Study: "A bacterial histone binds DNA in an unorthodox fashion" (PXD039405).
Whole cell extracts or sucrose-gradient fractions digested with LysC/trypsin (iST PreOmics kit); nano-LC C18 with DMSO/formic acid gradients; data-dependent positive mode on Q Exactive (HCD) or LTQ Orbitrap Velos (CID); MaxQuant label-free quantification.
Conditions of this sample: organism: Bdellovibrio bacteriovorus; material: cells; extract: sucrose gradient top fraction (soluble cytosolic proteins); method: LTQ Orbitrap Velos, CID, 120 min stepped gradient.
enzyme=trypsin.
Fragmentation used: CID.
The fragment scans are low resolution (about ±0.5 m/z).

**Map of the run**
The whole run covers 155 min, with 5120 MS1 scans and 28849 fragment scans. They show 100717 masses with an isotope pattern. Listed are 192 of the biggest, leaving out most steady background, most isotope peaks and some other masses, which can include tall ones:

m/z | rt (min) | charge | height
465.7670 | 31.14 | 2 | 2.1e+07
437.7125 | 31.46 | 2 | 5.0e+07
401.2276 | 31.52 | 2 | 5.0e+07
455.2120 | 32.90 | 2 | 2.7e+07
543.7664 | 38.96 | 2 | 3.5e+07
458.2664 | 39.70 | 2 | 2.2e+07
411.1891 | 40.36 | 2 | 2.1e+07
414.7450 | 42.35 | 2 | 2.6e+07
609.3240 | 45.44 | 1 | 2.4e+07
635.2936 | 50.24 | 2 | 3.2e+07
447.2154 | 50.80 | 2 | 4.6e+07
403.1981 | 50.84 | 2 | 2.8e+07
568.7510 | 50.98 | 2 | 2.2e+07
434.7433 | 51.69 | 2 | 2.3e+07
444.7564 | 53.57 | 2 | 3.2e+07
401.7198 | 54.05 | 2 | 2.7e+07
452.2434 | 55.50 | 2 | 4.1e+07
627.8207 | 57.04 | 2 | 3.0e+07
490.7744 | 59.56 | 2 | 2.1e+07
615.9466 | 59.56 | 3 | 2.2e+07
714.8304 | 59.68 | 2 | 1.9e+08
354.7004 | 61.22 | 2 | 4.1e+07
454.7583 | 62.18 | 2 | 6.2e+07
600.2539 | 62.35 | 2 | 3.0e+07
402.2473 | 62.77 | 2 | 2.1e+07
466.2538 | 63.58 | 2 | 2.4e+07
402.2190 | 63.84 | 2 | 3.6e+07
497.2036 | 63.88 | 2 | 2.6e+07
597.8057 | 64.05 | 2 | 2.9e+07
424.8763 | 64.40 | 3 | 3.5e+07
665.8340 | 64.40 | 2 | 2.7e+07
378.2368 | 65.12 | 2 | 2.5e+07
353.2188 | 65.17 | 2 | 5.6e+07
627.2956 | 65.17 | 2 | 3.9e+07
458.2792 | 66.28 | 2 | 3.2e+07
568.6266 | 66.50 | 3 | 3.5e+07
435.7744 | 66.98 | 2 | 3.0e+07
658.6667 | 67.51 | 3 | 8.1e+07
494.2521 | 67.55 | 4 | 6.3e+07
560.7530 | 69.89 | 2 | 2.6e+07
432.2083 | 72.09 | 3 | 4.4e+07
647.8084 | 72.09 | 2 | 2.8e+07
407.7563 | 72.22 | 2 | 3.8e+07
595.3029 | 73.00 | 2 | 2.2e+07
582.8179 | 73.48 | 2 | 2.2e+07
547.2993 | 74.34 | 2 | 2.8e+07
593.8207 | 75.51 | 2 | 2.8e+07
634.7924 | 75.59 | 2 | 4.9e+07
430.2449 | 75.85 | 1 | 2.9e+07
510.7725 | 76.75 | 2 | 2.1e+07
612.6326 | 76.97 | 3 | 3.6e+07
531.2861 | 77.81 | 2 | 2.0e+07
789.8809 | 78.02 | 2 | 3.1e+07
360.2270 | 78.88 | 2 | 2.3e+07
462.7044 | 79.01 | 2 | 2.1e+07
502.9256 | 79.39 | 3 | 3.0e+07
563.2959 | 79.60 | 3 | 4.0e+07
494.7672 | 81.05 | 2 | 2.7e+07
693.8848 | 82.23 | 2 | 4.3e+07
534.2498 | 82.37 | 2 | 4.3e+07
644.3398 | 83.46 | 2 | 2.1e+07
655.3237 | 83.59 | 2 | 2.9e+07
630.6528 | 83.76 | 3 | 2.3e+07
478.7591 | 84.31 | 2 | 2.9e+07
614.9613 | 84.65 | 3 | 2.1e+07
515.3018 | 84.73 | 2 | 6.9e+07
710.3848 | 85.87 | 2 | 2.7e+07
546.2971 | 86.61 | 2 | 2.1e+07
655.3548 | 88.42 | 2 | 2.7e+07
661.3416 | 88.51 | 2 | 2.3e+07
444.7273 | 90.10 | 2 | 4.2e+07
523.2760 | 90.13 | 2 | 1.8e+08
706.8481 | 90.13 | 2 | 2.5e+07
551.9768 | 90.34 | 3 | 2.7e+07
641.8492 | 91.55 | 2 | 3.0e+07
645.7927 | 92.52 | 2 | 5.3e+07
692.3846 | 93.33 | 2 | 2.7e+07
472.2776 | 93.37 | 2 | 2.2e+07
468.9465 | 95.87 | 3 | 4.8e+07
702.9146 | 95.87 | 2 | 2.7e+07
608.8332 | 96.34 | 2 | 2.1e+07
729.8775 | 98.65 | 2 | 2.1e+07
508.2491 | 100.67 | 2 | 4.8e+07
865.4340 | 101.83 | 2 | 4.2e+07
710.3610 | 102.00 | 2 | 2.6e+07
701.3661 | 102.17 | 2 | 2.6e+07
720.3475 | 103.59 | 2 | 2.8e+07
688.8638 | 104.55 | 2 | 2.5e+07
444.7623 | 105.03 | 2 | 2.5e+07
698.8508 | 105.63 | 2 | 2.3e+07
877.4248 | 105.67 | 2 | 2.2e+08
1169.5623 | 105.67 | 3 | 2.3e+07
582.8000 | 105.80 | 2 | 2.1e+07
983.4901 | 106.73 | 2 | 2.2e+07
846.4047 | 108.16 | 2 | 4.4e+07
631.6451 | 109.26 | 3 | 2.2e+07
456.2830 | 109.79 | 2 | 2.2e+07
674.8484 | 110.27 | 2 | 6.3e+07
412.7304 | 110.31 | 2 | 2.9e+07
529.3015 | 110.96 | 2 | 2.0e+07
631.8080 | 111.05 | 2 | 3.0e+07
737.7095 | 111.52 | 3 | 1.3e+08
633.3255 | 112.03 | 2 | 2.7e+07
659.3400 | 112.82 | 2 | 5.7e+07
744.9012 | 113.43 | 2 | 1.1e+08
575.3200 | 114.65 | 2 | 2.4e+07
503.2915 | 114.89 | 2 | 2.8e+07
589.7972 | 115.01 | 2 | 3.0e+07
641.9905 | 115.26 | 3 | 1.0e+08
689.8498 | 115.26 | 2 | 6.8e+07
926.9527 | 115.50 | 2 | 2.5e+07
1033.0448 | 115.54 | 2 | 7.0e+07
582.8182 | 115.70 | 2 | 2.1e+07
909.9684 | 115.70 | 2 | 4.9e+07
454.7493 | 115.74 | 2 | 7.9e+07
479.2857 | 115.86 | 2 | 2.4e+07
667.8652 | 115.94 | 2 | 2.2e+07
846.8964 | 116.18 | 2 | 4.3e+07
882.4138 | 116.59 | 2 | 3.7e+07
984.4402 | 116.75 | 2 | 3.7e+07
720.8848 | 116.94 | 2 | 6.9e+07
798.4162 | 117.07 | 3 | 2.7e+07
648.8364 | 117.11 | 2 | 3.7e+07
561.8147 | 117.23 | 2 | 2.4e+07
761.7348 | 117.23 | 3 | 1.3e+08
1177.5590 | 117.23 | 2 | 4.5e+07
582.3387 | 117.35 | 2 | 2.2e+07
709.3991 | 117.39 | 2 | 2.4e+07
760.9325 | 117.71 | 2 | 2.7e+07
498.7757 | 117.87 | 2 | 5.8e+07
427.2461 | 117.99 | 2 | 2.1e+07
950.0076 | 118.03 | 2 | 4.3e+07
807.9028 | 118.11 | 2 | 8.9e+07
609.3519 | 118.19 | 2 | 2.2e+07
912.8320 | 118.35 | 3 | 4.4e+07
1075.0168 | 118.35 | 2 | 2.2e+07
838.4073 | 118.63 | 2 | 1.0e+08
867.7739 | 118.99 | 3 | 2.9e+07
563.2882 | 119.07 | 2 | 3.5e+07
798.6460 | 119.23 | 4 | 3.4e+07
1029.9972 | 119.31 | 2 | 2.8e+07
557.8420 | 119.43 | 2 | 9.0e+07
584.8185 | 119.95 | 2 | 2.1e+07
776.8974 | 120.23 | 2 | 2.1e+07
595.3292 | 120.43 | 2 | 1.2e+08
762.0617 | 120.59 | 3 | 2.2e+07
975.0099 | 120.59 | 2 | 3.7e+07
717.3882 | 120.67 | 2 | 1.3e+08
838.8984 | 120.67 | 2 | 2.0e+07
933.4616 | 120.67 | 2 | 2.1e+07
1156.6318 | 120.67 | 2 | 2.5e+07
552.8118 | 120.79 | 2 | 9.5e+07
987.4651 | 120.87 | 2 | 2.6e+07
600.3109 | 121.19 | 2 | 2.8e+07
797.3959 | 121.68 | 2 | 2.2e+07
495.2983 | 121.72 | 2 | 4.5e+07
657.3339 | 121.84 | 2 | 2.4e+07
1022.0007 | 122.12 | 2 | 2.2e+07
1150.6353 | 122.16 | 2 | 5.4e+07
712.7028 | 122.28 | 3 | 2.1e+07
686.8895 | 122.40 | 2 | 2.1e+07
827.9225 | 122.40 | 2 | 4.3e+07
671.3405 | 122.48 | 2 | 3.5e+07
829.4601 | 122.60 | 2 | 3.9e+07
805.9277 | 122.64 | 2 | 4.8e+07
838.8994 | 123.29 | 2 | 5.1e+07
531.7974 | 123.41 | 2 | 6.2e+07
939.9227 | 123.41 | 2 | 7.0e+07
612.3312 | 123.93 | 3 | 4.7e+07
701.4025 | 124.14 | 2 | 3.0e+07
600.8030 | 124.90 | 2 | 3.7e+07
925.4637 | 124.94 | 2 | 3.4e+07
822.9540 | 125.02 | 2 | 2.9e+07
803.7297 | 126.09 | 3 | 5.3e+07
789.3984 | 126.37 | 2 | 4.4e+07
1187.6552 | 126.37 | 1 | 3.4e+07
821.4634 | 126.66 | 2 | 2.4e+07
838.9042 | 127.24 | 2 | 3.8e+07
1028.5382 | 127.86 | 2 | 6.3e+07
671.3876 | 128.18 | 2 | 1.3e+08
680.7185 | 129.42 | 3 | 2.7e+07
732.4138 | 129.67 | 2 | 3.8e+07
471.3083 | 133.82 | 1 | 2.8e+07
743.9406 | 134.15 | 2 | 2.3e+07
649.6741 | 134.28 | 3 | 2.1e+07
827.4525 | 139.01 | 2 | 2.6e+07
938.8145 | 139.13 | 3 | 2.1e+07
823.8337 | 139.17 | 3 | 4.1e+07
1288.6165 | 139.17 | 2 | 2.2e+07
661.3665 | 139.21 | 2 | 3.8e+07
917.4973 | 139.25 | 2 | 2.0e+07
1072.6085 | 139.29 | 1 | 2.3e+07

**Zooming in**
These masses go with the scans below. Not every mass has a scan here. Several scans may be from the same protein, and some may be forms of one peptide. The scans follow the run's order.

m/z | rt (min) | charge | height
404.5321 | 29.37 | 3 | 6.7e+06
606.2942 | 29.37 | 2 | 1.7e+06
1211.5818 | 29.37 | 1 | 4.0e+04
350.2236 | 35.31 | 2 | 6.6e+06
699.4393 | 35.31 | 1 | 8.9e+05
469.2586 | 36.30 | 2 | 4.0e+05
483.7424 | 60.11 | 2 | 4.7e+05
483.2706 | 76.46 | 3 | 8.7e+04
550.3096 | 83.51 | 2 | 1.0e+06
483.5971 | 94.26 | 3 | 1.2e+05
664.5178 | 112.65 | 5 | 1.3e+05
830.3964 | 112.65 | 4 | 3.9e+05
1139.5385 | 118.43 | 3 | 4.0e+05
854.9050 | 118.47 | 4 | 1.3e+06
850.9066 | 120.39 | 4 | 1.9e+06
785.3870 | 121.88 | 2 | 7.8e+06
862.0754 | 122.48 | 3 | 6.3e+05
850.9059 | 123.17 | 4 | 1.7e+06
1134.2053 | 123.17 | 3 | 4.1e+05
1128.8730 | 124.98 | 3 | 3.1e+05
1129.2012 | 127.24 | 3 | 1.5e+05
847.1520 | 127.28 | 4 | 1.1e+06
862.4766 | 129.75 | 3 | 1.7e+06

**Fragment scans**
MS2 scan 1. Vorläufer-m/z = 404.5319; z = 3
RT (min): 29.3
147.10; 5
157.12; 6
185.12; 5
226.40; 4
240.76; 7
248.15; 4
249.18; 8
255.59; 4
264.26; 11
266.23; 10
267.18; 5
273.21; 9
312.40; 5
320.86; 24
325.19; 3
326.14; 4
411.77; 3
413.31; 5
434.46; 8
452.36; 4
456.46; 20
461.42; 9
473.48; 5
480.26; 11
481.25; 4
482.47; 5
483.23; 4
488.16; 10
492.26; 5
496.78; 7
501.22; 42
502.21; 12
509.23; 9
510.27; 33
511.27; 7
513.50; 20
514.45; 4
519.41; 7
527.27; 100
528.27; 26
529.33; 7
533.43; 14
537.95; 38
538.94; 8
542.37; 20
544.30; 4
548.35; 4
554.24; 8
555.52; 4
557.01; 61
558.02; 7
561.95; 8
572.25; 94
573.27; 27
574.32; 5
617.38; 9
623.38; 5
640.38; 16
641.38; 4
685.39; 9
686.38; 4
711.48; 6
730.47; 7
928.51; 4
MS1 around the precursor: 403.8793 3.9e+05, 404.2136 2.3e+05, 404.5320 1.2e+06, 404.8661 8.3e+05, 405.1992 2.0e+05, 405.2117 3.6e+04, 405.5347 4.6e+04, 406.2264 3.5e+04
Marked peaks:
- 147.10: y1 +K
- 413.31: y3 +EH
- 527.27: y4 +N
- 264.26: y4²⁺
- 640.38: y5 +L
- 320.86: y5²⁺
- 711.48: y6 +A
- 456.46: y8²⁺ +AE
- 537.95: y9²⁺ +Y
- 501.22: b4
- 572.25: b5 +A
- 685.39: b6 +L
- 928.51: b8 +NE
- 533.43: b9²⁺ +H
- 266.23: y2-H2O
- 509.23: y4-H2O
- 510.27: y4-NH3
- 554.24: b5-H2O
- 273.21: a2
- 502.21: b4 iso1
- 511.27: y4-NH3 iso1
- 528.27: y4 iso1
- 573.27: b5 iso1
- 641.38: y5 iso1
- 686.38: b6 iso1
Leading candidate: HYAEALNEHK
ID confidence: 99%

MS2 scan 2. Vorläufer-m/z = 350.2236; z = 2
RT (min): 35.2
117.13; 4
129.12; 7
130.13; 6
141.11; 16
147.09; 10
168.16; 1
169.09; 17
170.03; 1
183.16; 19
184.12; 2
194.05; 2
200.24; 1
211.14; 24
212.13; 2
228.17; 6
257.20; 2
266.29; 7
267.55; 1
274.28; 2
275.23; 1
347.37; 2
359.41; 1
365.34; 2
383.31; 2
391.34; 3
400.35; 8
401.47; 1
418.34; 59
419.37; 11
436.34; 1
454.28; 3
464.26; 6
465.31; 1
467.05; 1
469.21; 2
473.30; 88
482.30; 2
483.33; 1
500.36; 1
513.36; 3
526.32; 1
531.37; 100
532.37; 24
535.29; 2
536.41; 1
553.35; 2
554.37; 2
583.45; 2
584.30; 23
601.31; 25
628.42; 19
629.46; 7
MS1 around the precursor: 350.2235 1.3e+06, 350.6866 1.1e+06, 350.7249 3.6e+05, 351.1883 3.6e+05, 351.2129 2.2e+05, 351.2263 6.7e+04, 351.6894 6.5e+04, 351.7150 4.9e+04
Marked peaks:
- 147.09: y1 +K
- 418.34: y4 +ATV
- 531.37: y5 +L
- 266.29: y5²⁺
- 628.42: y6 +P
- 169.09: b2 +AP
- 454.28: b5 +LAT
- 553.35: b6 +V
- 129.12: y1-H2O
- 228.17: y2-H2O
- 400.35: y4-H2O
- 513.36: y5-H2O
- 535.29: b6-H2O
- 141.11: a2
- 401.47: y4-H2O iso1
- 419.37: y4 iso1
- 532.37: y5 iso1
- 629.46: y6 iso1
Leading candidate: APLATVK
ID confidence: 99%

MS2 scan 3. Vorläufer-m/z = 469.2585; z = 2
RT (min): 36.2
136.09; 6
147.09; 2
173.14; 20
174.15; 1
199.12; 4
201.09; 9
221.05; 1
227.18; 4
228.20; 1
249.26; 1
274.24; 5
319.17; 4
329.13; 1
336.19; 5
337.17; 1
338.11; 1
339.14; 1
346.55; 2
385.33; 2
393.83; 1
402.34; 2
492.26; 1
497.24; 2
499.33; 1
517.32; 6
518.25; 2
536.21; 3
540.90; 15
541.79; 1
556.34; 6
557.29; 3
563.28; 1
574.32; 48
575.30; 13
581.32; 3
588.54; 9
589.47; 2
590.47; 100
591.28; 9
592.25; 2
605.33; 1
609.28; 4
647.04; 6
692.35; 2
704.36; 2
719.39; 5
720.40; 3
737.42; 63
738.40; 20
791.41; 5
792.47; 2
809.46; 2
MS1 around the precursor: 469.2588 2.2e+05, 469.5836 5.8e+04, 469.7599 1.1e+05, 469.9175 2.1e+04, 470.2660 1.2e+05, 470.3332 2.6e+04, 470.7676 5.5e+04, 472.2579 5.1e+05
Marked peaks:
- 147.09: y1 +K
- 517.32: y4 +DRV
- 574.32: y5 +G
- 737.42: y6 +Y
- 201.09: b2 +SL
- 536.21: b5 +YGD
- 692.35: b6 +R
- 791.41: b7 +V
- 556.34: y5-H2O
- 719.39: y6-H2O
- 173.14: a2
- 336.19: a3
- 136.09: Y immonium
- 575.30: y5 iso1
- 738.40: y6 iso1
- 792.47: b7 iso1
Leading candidate: SLYGDRVK
ID confidence: 50%
Other contenders: SIYGDRVK 50%
I/L variants: identical fragment masses.

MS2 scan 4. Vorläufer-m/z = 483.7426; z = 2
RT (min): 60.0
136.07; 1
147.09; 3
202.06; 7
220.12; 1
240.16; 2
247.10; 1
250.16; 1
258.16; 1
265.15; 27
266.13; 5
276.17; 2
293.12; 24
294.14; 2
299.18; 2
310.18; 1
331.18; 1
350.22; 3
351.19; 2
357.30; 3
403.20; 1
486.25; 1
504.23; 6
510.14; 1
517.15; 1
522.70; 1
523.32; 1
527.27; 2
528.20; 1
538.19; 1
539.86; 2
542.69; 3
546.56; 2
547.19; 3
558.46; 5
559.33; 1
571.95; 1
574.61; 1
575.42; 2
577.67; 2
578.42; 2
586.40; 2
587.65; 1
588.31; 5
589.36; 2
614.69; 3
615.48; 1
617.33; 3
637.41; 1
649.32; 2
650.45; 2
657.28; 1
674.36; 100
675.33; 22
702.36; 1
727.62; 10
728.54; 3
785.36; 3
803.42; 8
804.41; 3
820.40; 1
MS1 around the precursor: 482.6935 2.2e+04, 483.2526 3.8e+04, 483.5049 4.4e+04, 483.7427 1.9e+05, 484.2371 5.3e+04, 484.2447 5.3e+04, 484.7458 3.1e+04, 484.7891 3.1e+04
Marked peaks:
- 147.09: y1 +K
- 276.17: y2 +E
- 504.23: y4 +EV
- 617.33: y5 +L
- 674.36: y6 +G
- 803.42: y7 +E
- 293.12: b2 +YE
- 350.22: b3 +G
- 357.30: y3-H2O
- 785.36: y7-H2O
- 265.15: a2
- 675.33: y6 iso1
- 804.41: y7 iso1
Leading candidate: YEGLEVEK
ID confidence: 99%

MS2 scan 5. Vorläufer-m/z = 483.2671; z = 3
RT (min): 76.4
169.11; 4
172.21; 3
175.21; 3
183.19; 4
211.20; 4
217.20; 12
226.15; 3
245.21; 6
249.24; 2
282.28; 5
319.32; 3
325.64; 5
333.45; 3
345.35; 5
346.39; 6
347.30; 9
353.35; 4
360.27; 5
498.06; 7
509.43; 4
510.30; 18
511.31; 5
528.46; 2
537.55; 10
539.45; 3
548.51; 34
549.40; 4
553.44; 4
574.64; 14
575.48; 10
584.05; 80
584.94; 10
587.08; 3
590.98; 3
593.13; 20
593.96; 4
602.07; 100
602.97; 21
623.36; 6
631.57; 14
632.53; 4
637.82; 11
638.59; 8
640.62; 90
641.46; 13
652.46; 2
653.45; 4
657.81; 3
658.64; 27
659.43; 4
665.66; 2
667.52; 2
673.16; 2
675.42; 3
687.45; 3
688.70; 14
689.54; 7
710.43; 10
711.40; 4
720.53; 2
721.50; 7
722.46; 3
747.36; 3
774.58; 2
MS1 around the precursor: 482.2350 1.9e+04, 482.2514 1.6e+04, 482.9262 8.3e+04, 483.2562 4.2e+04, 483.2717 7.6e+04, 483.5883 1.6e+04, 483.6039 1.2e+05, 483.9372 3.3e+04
Compared with scan 2, this peptide measures about 748.35 Da heavier. Recurring here: that scan's b2 and b6. Shifted by that mass, divided by the ion's charge: scan 2's y5²⁺ to 640.62 (y11²⁺ here).
Marked peaks:
- 175.21: y1 +R
- 347.30: y3 +GD
- 510.30: y4 +Y
- 623.36: y5 +L
- 710.43: y6 +S
- 548.51: y9²⁺ +TVK[Carbamidomethyl]
- 584.05: y10²⁺ +A
- 640.62: y11²⁺ +L
- 688.70: y12²⁺ +P
- 169.11: b2 +AP
- 282.28: b3 +L
- 353.35: b4 +A
- 553.44: b6 +TV
- 637.82: b12²⁺
- 631.57: y11-H2O²⁺
- 511.31: y4 iso1
- 711.40: y6 iso1
Leading candidate: APLATVK[Carbamidomethyl]SLYGDR
ID confidence: 85%

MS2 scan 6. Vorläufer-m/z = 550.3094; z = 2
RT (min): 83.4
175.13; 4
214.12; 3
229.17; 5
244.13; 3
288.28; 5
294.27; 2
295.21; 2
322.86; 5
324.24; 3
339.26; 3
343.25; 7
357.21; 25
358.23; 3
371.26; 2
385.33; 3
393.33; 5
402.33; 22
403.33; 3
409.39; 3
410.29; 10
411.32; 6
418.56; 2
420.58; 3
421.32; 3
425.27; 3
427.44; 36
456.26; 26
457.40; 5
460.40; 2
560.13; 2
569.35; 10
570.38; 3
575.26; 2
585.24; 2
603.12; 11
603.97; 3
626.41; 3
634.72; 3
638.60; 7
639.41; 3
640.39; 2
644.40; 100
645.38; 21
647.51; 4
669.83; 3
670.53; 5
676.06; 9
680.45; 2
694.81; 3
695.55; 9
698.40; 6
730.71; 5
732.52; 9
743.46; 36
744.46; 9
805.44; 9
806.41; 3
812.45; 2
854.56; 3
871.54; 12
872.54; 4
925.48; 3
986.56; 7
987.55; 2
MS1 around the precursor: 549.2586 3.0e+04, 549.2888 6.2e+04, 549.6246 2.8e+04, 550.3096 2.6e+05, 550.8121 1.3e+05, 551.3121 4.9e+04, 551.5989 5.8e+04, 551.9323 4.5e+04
Marked peaks:
- 175.13: y1 +R
- 288.28: y2 +I
- 402.33: y3 +N
- 644.40: y5 +LE
- 743.46: y6 +V
- 871.54: y7 +Q
- 986.56: y8 +D
- 229.17: b2 +ID
- 357.21: b3 +Q
- 456.26: b4 +V
- 569.35: b5 +L
- 698.40: b6 +E
- 812.45: b7 +N
- 925.48: b8 +I
- 385.33: y3-NH3
- 626.41: y5-H2O
- 854.56: y7-NH3
- 427.44: y7-H2O²⁺
- 339.26: b3-H2O
- 680.45: b6-H2O
- 358.23: b3 iso1
- 403.33: y3 iso1
- 457.40: b4 iso1
- 570.38: b5 iso1
- 645.38: y5 iso1
- 744.46: y6 iso1
- 872.54: y7 iso1
- 987.55: y8 iso1
Leading candidate: IDQVLENIR
ID confidence: 99%

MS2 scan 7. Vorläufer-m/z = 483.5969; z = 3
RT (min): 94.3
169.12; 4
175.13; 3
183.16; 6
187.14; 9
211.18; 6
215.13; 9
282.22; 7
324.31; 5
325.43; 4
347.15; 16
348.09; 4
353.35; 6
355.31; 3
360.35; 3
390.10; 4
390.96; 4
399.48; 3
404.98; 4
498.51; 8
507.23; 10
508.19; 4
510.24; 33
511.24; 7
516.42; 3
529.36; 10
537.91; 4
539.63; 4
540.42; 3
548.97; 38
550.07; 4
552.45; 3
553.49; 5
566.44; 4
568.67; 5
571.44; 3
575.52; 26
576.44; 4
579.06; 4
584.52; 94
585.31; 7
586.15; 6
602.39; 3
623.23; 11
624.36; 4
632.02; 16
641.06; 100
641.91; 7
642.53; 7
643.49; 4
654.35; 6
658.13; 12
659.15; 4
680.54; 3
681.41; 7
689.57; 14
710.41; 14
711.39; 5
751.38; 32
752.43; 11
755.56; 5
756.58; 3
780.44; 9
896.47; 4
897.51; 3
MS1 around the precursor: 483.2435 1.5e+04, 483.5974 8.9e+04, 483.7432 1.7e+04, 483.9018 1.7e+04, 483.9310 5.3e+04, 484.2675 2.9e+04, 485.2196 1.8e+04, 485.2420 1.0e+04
Against scan 5, this peptide measures about 0.99 Da heavier. Shared peaks include scan 5's y1, y3, y4, y5, y6, y9²⁺, y10²⁺ and y11²⁺.
Marked peaks:
- 175.13: y1 +R
- 347.15: y3 +GD
- 510.24: y4 +Y
- 623.23: y5 +L
- 710.41: y6 +S
- 896.47: y7 +K[Carboxymethyl]
- 548.97: y9²⁺ +TV
- 584.52: y10²⁺ +A
- 641.06: y11²⁺ +L
- 689.57: y12²⁺ +P
- 169.12: b2 +AP
- 282.22: b3 +L
- 353.35: b4 +A
- 553.49: b6 +TV
- 575.52: y10-H2O²⁺
- 632.02: y11-H2O²⁺
- 511.24: y4 iso1
- 624.36: y5 iso1
- 711.39: y6 iso1
Leading candidate: APLATVK[Carboxymethyl]SLYGDR
ID confidence: 75%

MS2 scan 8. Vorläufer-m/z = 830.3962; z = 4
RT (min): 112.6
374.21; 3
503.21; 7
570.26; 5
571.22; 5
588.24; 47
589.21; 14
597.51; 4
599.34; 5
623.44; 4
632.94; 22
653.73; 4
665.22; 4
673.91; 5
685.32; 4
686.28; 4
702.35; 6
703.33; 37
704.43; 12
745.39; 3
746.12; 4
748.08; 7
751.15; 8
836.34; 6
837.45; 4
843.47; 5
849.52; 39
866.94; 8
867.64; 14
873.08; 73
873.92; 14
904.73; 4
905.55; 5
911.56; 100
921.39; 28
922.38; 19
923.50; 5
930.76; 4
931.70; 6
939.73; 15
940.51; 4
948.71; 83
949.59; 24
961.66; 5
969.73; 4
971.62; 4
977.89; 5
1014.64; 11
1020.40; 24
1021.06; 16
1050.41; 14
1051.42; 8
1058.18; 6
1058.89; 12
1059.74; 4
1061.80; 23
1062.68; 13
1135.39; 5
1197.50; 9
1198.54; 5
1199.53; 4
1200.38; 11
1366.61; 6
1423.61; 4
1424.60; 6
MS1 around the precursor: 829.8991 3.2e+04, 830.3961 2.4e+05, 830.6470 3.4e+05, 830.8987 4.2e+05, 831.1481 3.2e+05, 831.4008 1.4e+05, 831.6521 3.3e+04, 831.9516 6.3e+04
Marked peaks:
- 588.24: y5
- 703.33: y6 +D
- 921.39: y8 +FA
- 1050.41: y9 +E
- 1197.50: y10 +F
- 599.34: y10²⁺
- 1423.61: y12 +PE
- 866.94: b15²⁺
- 948.71: b16²⁺ +Y
- 632.94: b16³⁺
- 849.52: b21³⁺
- 1020.40: b26³⁺
- 570.26: y5-H2O
- 589.21: y5 iso1
- 704.43: y6 iso1
- 922.38: y8 iso1
- 1051.42: y9 iso1
- 1198.54: y10 iso1
Leading candidate: HYAEALNEHKLEPISYPEFEFADPTENK
ID confidence: 99%

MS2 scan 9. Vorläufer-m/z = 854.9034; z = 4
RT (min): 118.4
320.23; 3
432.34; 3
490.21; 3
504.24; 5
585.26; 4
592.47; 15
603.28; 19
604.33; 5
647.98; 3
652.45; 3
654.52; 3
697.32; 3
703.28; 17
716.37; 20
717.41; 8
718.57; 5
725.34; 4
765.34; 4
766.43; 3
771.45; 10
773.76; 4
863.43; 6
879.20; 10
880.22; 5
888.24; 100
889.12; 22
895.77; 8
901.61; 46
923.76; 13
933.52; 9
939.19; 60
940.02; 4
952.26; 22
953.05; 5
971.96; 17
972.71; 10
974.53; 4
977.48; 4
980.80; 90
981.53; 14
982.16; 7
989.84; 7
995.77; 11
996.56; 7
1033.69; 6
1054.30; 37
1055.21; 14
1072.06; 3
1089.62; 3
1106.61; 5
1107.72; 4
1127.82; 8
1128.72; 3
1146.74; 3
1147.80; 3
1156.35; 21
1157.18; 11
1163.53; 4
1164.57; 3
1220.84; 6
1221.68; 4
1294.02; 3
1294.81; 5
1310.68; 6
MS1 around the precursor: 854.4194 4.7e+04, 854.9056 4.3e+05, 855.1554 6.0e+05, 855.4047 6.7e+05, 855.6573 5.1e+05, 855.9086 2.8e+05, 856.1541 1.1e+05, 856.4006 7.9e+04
Marked peaks:
- 888.24: y17²⁺
- 592.47: y17³⁺
- 923.76: y18²⁺ +A
- 952.26: y19²⁺ +G
- 980.80: y20²⁺ +G
- 1054.30: y21²⁺ +M[Oxidation]
- 703.28: y21³⁺
- 1127.82: y22²⁺ +F
- 1156.35: y23²⁺ +G
- 771.45: y23³⁺
- 1220.84: y24²⁺ +E
- 1294.02: y25²⁺ +F
- 939.19: y27³⁺ +IN
- 995.77: y29³⁺ +AV
- 320.23: b3 +M[Oxidation]GD
- 504.24: b5 +IA
- 603.28: b6 +V
- 716.37: b7 +I
- 977.48: b9 +NF
- 1106.61: b10 +E
- 1163.53: b11 +G
- 1310.68: b12 +F
- 879.20: y17-H2O²⁺
- 585.26: b6-H2O
- 604.33: b6 iso1
- 717.41: b7 iso1
- 1107.72: b10 iso1
- 1164.57: b11 iso1
Leading candidate: M[Oxidation]GDIAVINFEGFM[Oxidation]GGAPLENGSGTDHHLELGAK
ID confidence: 90%

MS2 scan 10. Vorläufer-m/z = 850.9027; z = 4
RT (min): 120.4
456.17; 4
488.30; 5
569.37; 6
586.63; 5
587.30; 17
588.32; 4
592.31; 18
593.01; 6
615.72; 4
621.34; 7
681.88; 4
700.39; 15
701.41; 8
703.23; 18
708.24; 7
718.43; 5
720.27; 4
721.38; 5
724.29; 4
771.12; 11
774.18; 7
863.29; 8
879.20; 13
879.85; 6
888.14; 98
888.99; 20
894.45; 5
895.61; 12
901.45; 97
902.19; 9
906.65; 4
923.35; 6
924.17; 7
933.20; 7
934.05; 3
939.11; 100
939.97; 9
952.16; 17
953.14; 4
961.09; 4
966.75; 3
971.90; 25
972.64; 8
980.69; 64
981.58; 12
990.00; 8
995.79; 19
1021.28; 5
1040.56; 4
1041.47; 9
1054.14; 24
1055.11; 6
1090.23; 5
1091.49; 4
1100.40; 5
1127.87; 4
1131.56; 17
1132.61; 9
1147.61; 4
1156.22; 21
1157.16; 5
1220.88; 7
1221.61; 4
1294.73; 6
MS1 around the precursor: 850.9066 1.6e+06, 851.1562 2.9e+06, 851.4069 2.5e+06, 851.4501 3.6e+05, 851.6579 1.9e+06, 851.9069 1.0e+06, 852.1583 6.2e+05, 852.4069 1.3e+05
Against scan 9, the neutral mass is about 16.00 Da lighter. Shared peaks include that scan's y19²⁺, y20²⁺, y21²⁺, y21³⁺, y23²⁺, y23³⁺, y27³⁺ and y29³⁺. Moved by the same mass: scan 9's b5 to 488.30, b6 to 587.30, b7 to 700.39, b11 to 1147.61.
Marked peaks:
- 888.14: y17²⁺
- 592.31: y17³⁺
- 952.16: y19²⁺ +GA
- 980.69: y20²⁺ +G
- 1054.14: y21²⁺ +M[Oxidation]
- 703.23: y21³⁺
- 1156.22: y23²⁺ +GF
- 771.12: y23³⁺
- 901.45: y26³⁺ +NFE
- 939.11: y27³⁺ +I
- 995.79: y29³⁺ +AV
- 488.30: b5
- 587.30: b6 +V
- 700.39: b7 +I
- 1147.61: b11
- 1040.56: b20²⁺
- 569.37: b6-H2O
- 588.32: b6 iso1
- 701.41: b7 iso1
Leading candidate: MGDIAVINFEGFM[Oxidation]GGAPLENGSGTDHHLELGAK
ID confidence: 90%

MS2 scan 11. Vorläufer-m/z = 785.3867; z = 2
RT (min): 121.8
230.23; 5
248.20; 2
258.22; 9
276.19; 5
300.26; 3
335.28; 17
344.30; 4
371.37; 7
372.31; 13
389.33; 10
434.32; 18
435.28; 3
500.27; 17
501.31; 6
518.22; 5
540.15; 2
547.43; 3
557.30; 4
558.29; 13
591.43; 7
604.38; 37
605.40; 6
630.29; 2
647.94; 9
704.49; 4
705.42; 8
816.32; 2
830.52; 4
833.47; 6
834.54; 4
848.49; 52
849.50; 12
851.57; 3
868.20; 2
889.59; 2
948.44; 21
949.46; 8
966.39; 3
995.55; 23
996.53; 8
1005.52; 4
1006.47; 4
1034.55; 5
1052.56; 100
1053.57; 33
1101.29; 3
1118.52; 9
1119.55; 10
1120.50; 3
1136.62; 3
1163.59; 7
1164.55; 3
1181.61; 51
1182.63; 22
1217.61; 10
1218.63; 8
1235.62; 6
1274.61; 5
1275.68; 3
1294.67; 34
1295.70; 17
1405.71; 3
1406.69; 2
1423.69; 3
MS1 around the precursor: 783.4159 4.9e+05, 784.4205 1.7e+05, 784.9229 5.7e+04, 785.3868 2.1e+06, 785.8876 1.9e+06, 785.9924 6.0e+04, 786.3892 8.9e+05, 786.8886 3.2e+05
Marked peaks:
- 335.28: y3 +GMK
- 434.32: y4 +V
- 604.38: y6 +GI
- 848.49: y8 +ED
- 995.55: y9 +F
- 1052.56: y10 +G
- 1181.61: y11 +E
- 591.43: y11²⁺
- 1294.67: y12 +I
- 647.94: y12²⁺
- 276.19: b2 +QF
- 389.33: b3 +I
- 851.57: b7
- 966.39: b8 +D
- 1136.62: b10 +GI
- 1235.62: b11 +V
- 1423.69: b13 +GM
- 830.52: y8-H2O
- 1034.55: y10-H2O
- 1163.59: y11-H2O
- 258.22: b2-H2O
- 371.37: b3-H2O
- 372.31: b3-NH3
- 500.27: b4-H2O
- 557.30: b5-H2O
- 558.29: b5-NH3
- 704.49: b6-H2O
- 705.42: b6-NH3
- 833.47: b7-H2O
- 948.44: b8-H2O
- 1005.52: b9-H2O
- 1006.47: b9-NH3
- 1118.52: b10-H2O
- 1119.55: b10-NH3
- 1217.61: b11-H2O
- 1274.61: b12-H2O
- 1405.71: b13-H2O
- 248.20: a2
- 435.28: y4 iso1
- 605.40: y6 iso1
- 849.50: y8 iso1
- 996.53: y9 iso1
- 1053.57: y10 iso1
- 1120.50: b10-NH3 iso1
- 1182.63: y11 iso1
- 1295.70: y12 iso1
Leading candidate: QFIEGFEDGIVGMK
ID confidence: 99%

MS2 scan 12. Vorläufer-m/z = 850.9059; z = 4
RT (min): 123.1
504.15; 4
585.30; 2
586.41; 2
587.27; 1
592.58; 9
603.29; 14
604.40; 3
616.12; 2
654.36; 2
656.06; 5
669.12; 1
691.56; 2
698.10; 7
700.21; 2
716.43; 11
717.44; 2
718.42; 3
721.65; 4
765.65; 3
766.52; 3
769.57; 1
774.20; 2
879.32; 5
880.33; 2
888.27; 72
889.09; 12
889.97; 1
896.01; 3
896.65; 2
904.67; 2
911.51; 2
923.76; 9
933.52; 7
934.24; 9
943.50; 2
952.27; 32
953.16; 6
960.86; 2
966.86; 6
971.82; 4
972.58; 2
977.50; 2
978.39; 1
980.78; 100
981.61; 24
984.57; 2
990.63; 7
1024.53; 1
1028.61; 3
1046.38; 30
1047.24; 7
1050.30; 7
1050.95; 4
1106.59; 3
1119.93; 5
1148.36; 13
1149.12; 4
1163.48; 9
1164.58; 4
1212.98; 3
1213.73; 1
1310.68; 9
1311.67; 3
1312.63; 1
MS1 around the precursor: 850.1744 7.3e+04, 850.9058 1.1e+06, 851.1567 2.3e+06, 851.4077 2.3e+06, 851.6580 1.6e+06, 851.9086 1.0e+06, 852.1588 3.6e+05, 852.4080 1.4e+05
Same precursor as scan 10, but 3 min later. A modification may sit on another residue here, which would move the fragments between the two sites. Recurring here: scan 10's y17²⁺, y17³⁺, y19²⁺ and y20²⁺.
Marked peaks:
- 718.42: y14²⁺
- 888.27: y17²⁺ +PLE
- 592.58: y17³⁺
- 923.76: y18²⁺ +A
- 952.27: y19²⁺ +G
- 980.78: y20²⁺ +G
- 1046.38: y21²⁺ +M
- 1148.36: y23²⁺ +GF
- 504.15: b5
- 603.29: b6 +V
- 716.43: b7 +I
- 1106.59: b10 +NFE
- 1163.48: b11 +G
- 1310.68: b12 +F
- 604.40: b6 iso1
- 717.44: b7 iso1
- 1164.58: b11 iso1
- 1311.67: b12 iso1
Leading candidate: M[Oxidation]GDIAVINFEGFMGGAPLENGSGTDHHLELGAK
ID confidence: 90%

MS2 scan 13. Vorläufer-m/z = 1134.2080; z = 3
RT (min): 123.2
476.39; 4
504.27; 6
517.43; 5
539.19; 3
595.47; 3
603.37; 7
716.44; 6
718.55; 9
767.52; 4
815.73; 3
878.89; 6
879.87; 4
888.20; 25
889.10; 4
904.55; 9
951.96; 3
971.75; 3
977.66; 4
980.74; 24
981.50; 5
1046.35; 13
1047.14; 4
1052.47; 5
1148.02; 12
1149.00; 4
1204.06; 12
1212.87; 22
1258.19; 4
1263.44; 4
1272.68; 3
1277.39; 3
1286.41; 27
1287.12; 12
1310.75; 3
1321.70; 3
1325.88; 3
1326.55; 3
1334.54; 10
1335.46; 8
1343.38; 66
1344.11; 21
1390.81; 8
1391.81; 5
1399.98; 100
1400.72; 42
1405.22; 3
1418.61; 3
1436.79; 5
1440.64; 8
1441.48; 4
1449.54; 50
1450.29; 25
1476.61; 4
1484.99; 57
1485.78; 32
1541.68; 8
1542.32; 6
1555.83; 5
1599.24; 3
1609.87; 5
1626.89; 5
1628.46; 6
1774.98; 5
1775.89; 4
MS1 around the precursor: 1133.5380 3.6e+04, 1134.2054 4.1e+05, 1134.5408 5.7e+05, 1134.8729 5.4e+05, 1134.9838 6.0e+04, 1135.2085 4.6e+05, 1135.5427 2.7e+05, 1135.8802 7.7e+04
The same neutral mass as scan 12, in a different charge state and at about the same time. Recurring here: that scan's b7, b12, y14²⁺, y17²⁺, y19²⁺, y20²⁺, y21²⁺ and y23²⁺.
Marked peaks:
- 517.43: y5
- 767.52: y7 +HL
- 904.55: y8 +H
- 1321.70: y13
- 718.55: y14²⁺ +N
- 1774.98: y17 +PLE
- 888.20: y17²⁺
- 951.96: y19²⁺ +GA
- 980.74: y20²⁺ +G
- 1046.35: y21²⁺ +M
- 1148.02: y23²⁺ +GF
- 1212.87: y24²⁺ +E
- 1286.41: y25²⁺ +F
- 1343.38: y26²⁺ +N
- 1399.98: y27²⁺ +I
- 1449.54: y28²⁺ +V
- 1484.99: y29²⁺ +A
- 504.27: b5
- 603.37: b6 +V
- 716.44: b7 +I
- 977.66: b9 +NF
- 1310.75: b12 +EGF
- 1555.83: b15 +MGG
- 1626.89: b16 +A
- 1418.61: y14-NH3
- 1334.54: y26-H2O²⁺ or y26-NH3²⁺
- 1440.64: y28-NH3²⁺ or y28-H2O²⁺
- 1775.89: y17 iso1
Leading candidate: M[Oxidation]GDIAVINFEGFMGGAPLENGSGTDHHLELGAK
ID confidence: 99%

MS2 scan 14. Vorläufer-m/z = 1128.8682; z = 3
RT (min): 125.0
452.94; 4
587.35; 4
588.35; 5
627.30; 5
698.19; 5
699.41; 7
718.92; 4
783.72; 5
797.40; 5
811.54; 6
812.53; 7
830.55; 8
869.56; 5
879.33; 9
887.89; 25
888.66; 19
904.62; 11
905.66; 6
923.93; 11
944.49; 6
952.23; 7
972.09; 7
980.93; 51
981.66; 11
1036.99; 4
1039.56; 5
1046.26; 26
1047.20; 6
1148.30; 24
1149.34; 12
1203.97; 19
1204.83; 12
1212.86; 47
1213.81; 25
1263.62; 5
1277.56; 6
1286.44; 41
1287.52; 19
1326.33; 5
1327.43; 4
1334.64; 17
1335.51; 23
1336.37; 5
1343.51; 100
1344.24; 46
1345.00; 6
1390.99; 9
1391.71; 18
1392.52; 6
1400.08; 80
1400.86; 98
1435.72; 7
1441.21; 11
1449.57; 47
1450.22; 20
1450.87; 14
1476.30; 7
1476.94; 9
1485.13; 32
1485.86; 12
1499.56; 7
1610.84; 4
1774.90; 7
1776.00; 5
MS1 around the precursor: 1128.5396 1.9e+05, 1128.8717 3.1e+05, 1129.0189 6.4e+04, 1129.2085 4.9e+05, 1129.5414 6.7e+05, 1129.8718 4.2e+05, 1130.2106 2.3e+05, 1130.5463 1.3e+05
Compared with scan 10, the neutral mass is about 16.00 Da lighter. The peaks in common include scan 10's b6, y17²⁺, y19²⁺ and y20²⁺. Shifted by that mass, divided by the ion's charge: that scan's y21²⁺ to 1046.26, y23²⁺ to 1148.30.
Marked peaks:
- 904.62: y8
- 452.94: y8²⁺
- 1435.72: y14
- 1774.90: y17 +PLE
- 887.89: y17²⁺
- 923.93: y18²⁺ +A
- 952.23: y19²⁺ +G
- 980.93: y20²⁺ +G
- 1046.26: y21²⁺ +M
- 1148.30: y23²⁺ +GF
- 1212.86: y24²⁺ +E
- 1286.44: y25²⁺ +F
- 1343.51: y26²⁺ +N
- 1400.08: y27²⁺ +I
- 1449.57: y28²⁺ +V
- 1485.13: y29²⁺ +A
- 587.35: b6
- 830.55: y16-H2O²⁺
- 1036.99: y21-H2O²⁺
- 944.49: b9-NH3
- 879.33: y17-H2O²⁺ or y17-NH3²⁺
- 1203.97: y24-H2O²⁺ or y24-NH3²⁺
- 1390.99: y27-H2O²⁺ or y27-NH3²⁺
- 905.66: y8 iso1
- 1776.00: y17 iso1
Leading candidate: MGDIAVINFEGFMGGAPLENGSGTDHHLELGAK
ID confidence: 90%

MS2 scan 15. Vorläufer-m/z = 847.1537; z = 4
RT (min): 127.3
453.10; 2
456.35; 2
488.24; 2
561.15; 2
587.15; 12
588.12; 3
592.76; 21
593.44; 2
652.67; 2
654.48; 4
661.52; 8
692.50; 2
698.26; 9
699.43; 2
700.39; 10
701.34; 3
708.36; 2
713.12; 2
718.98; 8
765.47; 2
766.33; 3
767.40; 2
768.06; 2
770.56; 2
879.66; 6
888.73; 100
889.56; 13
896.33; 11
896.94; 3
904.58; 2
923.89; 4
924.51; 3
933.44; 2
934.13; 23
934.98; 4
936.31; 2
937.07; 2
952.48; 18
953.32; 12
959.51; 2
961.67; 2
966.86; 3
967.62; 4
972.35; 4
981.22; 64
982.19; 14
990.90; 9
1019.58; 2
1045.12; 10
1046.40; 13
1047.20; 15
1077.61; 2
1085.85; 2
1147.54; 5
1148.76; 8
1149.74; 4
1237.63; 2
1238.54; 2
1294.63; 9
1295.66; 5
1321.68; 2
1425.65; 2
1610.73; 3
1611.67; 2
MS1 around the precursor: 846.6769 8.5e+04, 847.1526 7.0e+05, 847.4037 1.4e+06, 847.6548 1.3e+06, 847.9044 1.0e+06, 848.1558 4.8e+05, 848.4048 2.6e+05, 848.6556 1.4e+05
Compared with scan 14, the neutral mass is about 1.00 Da heavier. Recurring here: that scan's b6, y18²⁺, y19²⁺, y20²⁺, y21²⁺ and y23²⁺.
Marked peaks:
- 661.52: y13²⁺
- 718.98: y14²⁺ +N[Deamidated]
- 888.73: y17²⁺ +PLE
- 592.76: y17³⁺
- 923.89: y18²⁺ +A
- 952.48: y19²⁺ +G
- 981.22: y20²⁺ +G
- 654.48: y20³⁺
- 1046.40: y21²⁺ +M
- 698.26: y21³⁺
- 1148.76: y23²⁺ +GF
- 766.33: y23³⁺
- 896.33: y26³⁺ +NFE
- 934.13: y27³⁺ +I
- 990.90: y29³⁺ +AV
- 1085.85: y32³⁺ +GDI
- 488.24: b5
- 587.15: b6 +V
- 700.39: b7 +I
- 1147.54: b11
- 1294.63: b12 +F
- 1610.73: b16
- 879.66: y17-H2O²⁺
- 588.12: b6 iso1
- 701.34: b7 iso1
- 1295.66: b12 iso1
- 1611.67: b16 iso1
Leading candidate: MGDIAVINFEGFMGGAPLEN[Deamidated]GSGTDHHLELGAK
ID confidence: 95%

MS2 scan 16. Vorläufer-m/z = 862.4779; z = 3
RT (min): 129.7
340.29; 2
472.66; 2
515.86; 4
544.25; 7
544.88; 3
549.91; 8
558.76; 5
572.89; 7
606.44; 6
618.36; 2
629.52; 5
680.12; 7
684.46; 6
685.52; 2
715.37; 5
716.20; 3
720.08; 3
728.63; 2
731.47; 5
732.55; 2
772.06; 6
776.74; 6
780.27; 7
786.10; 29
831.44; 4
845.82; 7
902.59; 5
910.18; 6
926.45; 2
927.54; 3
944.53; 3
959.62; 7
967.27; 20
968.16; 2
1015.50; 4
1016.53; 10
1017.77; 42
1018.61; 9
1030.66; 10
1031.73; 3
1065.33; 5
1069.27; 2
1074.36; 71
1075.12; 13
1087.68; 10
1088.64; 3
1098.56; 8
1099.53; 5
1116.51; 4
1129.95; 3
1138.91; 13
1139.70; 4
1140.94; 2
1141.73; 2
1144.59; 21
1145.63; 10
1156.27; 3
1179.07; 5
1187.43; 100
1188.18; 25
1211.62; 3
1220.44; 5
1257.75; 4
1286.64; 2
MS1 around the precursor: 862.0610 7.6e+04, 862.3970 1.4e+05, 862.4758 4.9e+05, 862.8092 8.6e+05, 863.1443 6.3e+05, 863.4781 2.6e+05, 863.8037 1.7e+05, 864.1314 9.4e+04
Marked peaks:
- 618.36: y5
- 731.47: y6 +L
- 1030.66: y9 +PSD
- 1087.68: y10 +G
- 1144.59: y11 +G
- 1257.75: y12 +L
- 629.52: y12²⁺
- 680.12: y13²⁺ +T
- 772.06: y15²⁺ +LA
- 910.18: y17²⁺ +EF
- 967.27: y18²⁺ +N
- 1017.77: y19²⁺ +T
- 1074.36: y20²⁺ +L
- 1138.91: y21²⁺ +E
- 1187.43: y22²⁺ +P
- 1156.27: b22²⁺
- 1220.44: b23²⁺ +K
- 732.55: y6 iso1
- 1031.73: y9 iso1
- 1088.64: y10 iso1
- 1145.63: y11 iso1
Leading candidate: VLPELTNEFLATLGGPSDLETLKK
ID confidence: 99%

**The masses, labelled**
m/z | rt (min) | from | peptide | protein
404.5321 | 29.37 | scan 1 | HYAEALNEHK | tig
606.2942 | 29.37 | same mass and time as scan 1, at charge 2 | HYAEALNEHK | tig
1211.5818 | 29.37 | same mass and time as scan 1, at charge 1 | HYAEALNEHK | tig
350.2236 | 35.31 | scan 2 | APLATVK | tig
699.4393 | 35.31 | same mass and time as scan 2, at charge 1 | APLATVK | tig
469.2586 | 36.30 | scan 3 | SLYGDRVK (I or L uncertain) | tig
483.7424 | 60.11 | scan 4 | YEGLEVEK | tig
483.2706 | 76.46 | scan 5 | APLATVK[Carbamidomethyl]SLYGDR | tig
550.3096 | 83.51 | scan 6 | IDQVLENIR | tig
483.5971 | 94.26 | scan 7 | APLATVK[Carboxymethyl]SLYGDR (uncertain) | tig, if the peptide is right
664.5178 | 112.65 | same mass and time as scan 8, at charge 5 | HYAEALNEHKLEPISYPEFEFADPTENK | tig
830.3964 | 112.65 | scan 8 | HYAEALNEHKLEPISYPEFEFADPTENK | tig
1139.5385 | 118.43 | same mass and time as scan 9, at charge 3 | M[Oxidation]GDIAVINFEGFM[Oxidation]GGAPLENGSGTDHHLELGAK | tig
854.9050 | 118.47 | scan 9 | M[Oxidation]GDIAVINFEGFM[Oxidation]GGAPLENGSGTDHHLELGAK | tig
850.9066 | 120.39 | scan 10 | MGDIAVINFEGFM[Oxidation]GGAPLENGSGTDHHLELGAK | tig
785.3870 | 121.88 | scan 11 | QFIEGFEDGIVGMK | tig
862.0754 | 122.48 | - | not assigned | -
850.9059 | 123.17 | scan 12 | M[Oxidation]GDIAVINFEGFMGGAPLENGSGTDHHLELGAK | tig
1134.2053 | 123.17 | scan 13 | M[Oxidation]GDIAVINFEGFMGGAPLENGSGTDHHLELGAK | tig
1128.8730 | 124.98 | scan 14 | MGDIAVINFEGFMGGAPLENGSGTDHHLELGAK | tig
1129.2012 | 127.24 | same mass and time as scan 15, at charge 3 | MGDIAVINFEGFMGGAPLEN[Deamidated]GSGTDHHLELGAK | tig
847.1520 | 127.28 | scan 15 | MGDIAVINFEGFMGGAPLEN[Deamidated]GSGTDHHLELGAK | tig
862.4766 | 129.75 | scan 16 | VLPELTNEFLATLGGPSDLETLKK | tig

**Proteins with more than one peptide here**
- Scans 1, 2, 3, 4, 5, 6, 8, 9, 10, 11, 12, 13, 14, 15 and 16: 10 peptides of Trigger factor (tig, Q6MH01). These scans cover residues 49-63, 74-101, 120-127, 137-145, 162-208 and 246-269 of its 437 residues. Scan 7 may belong here too.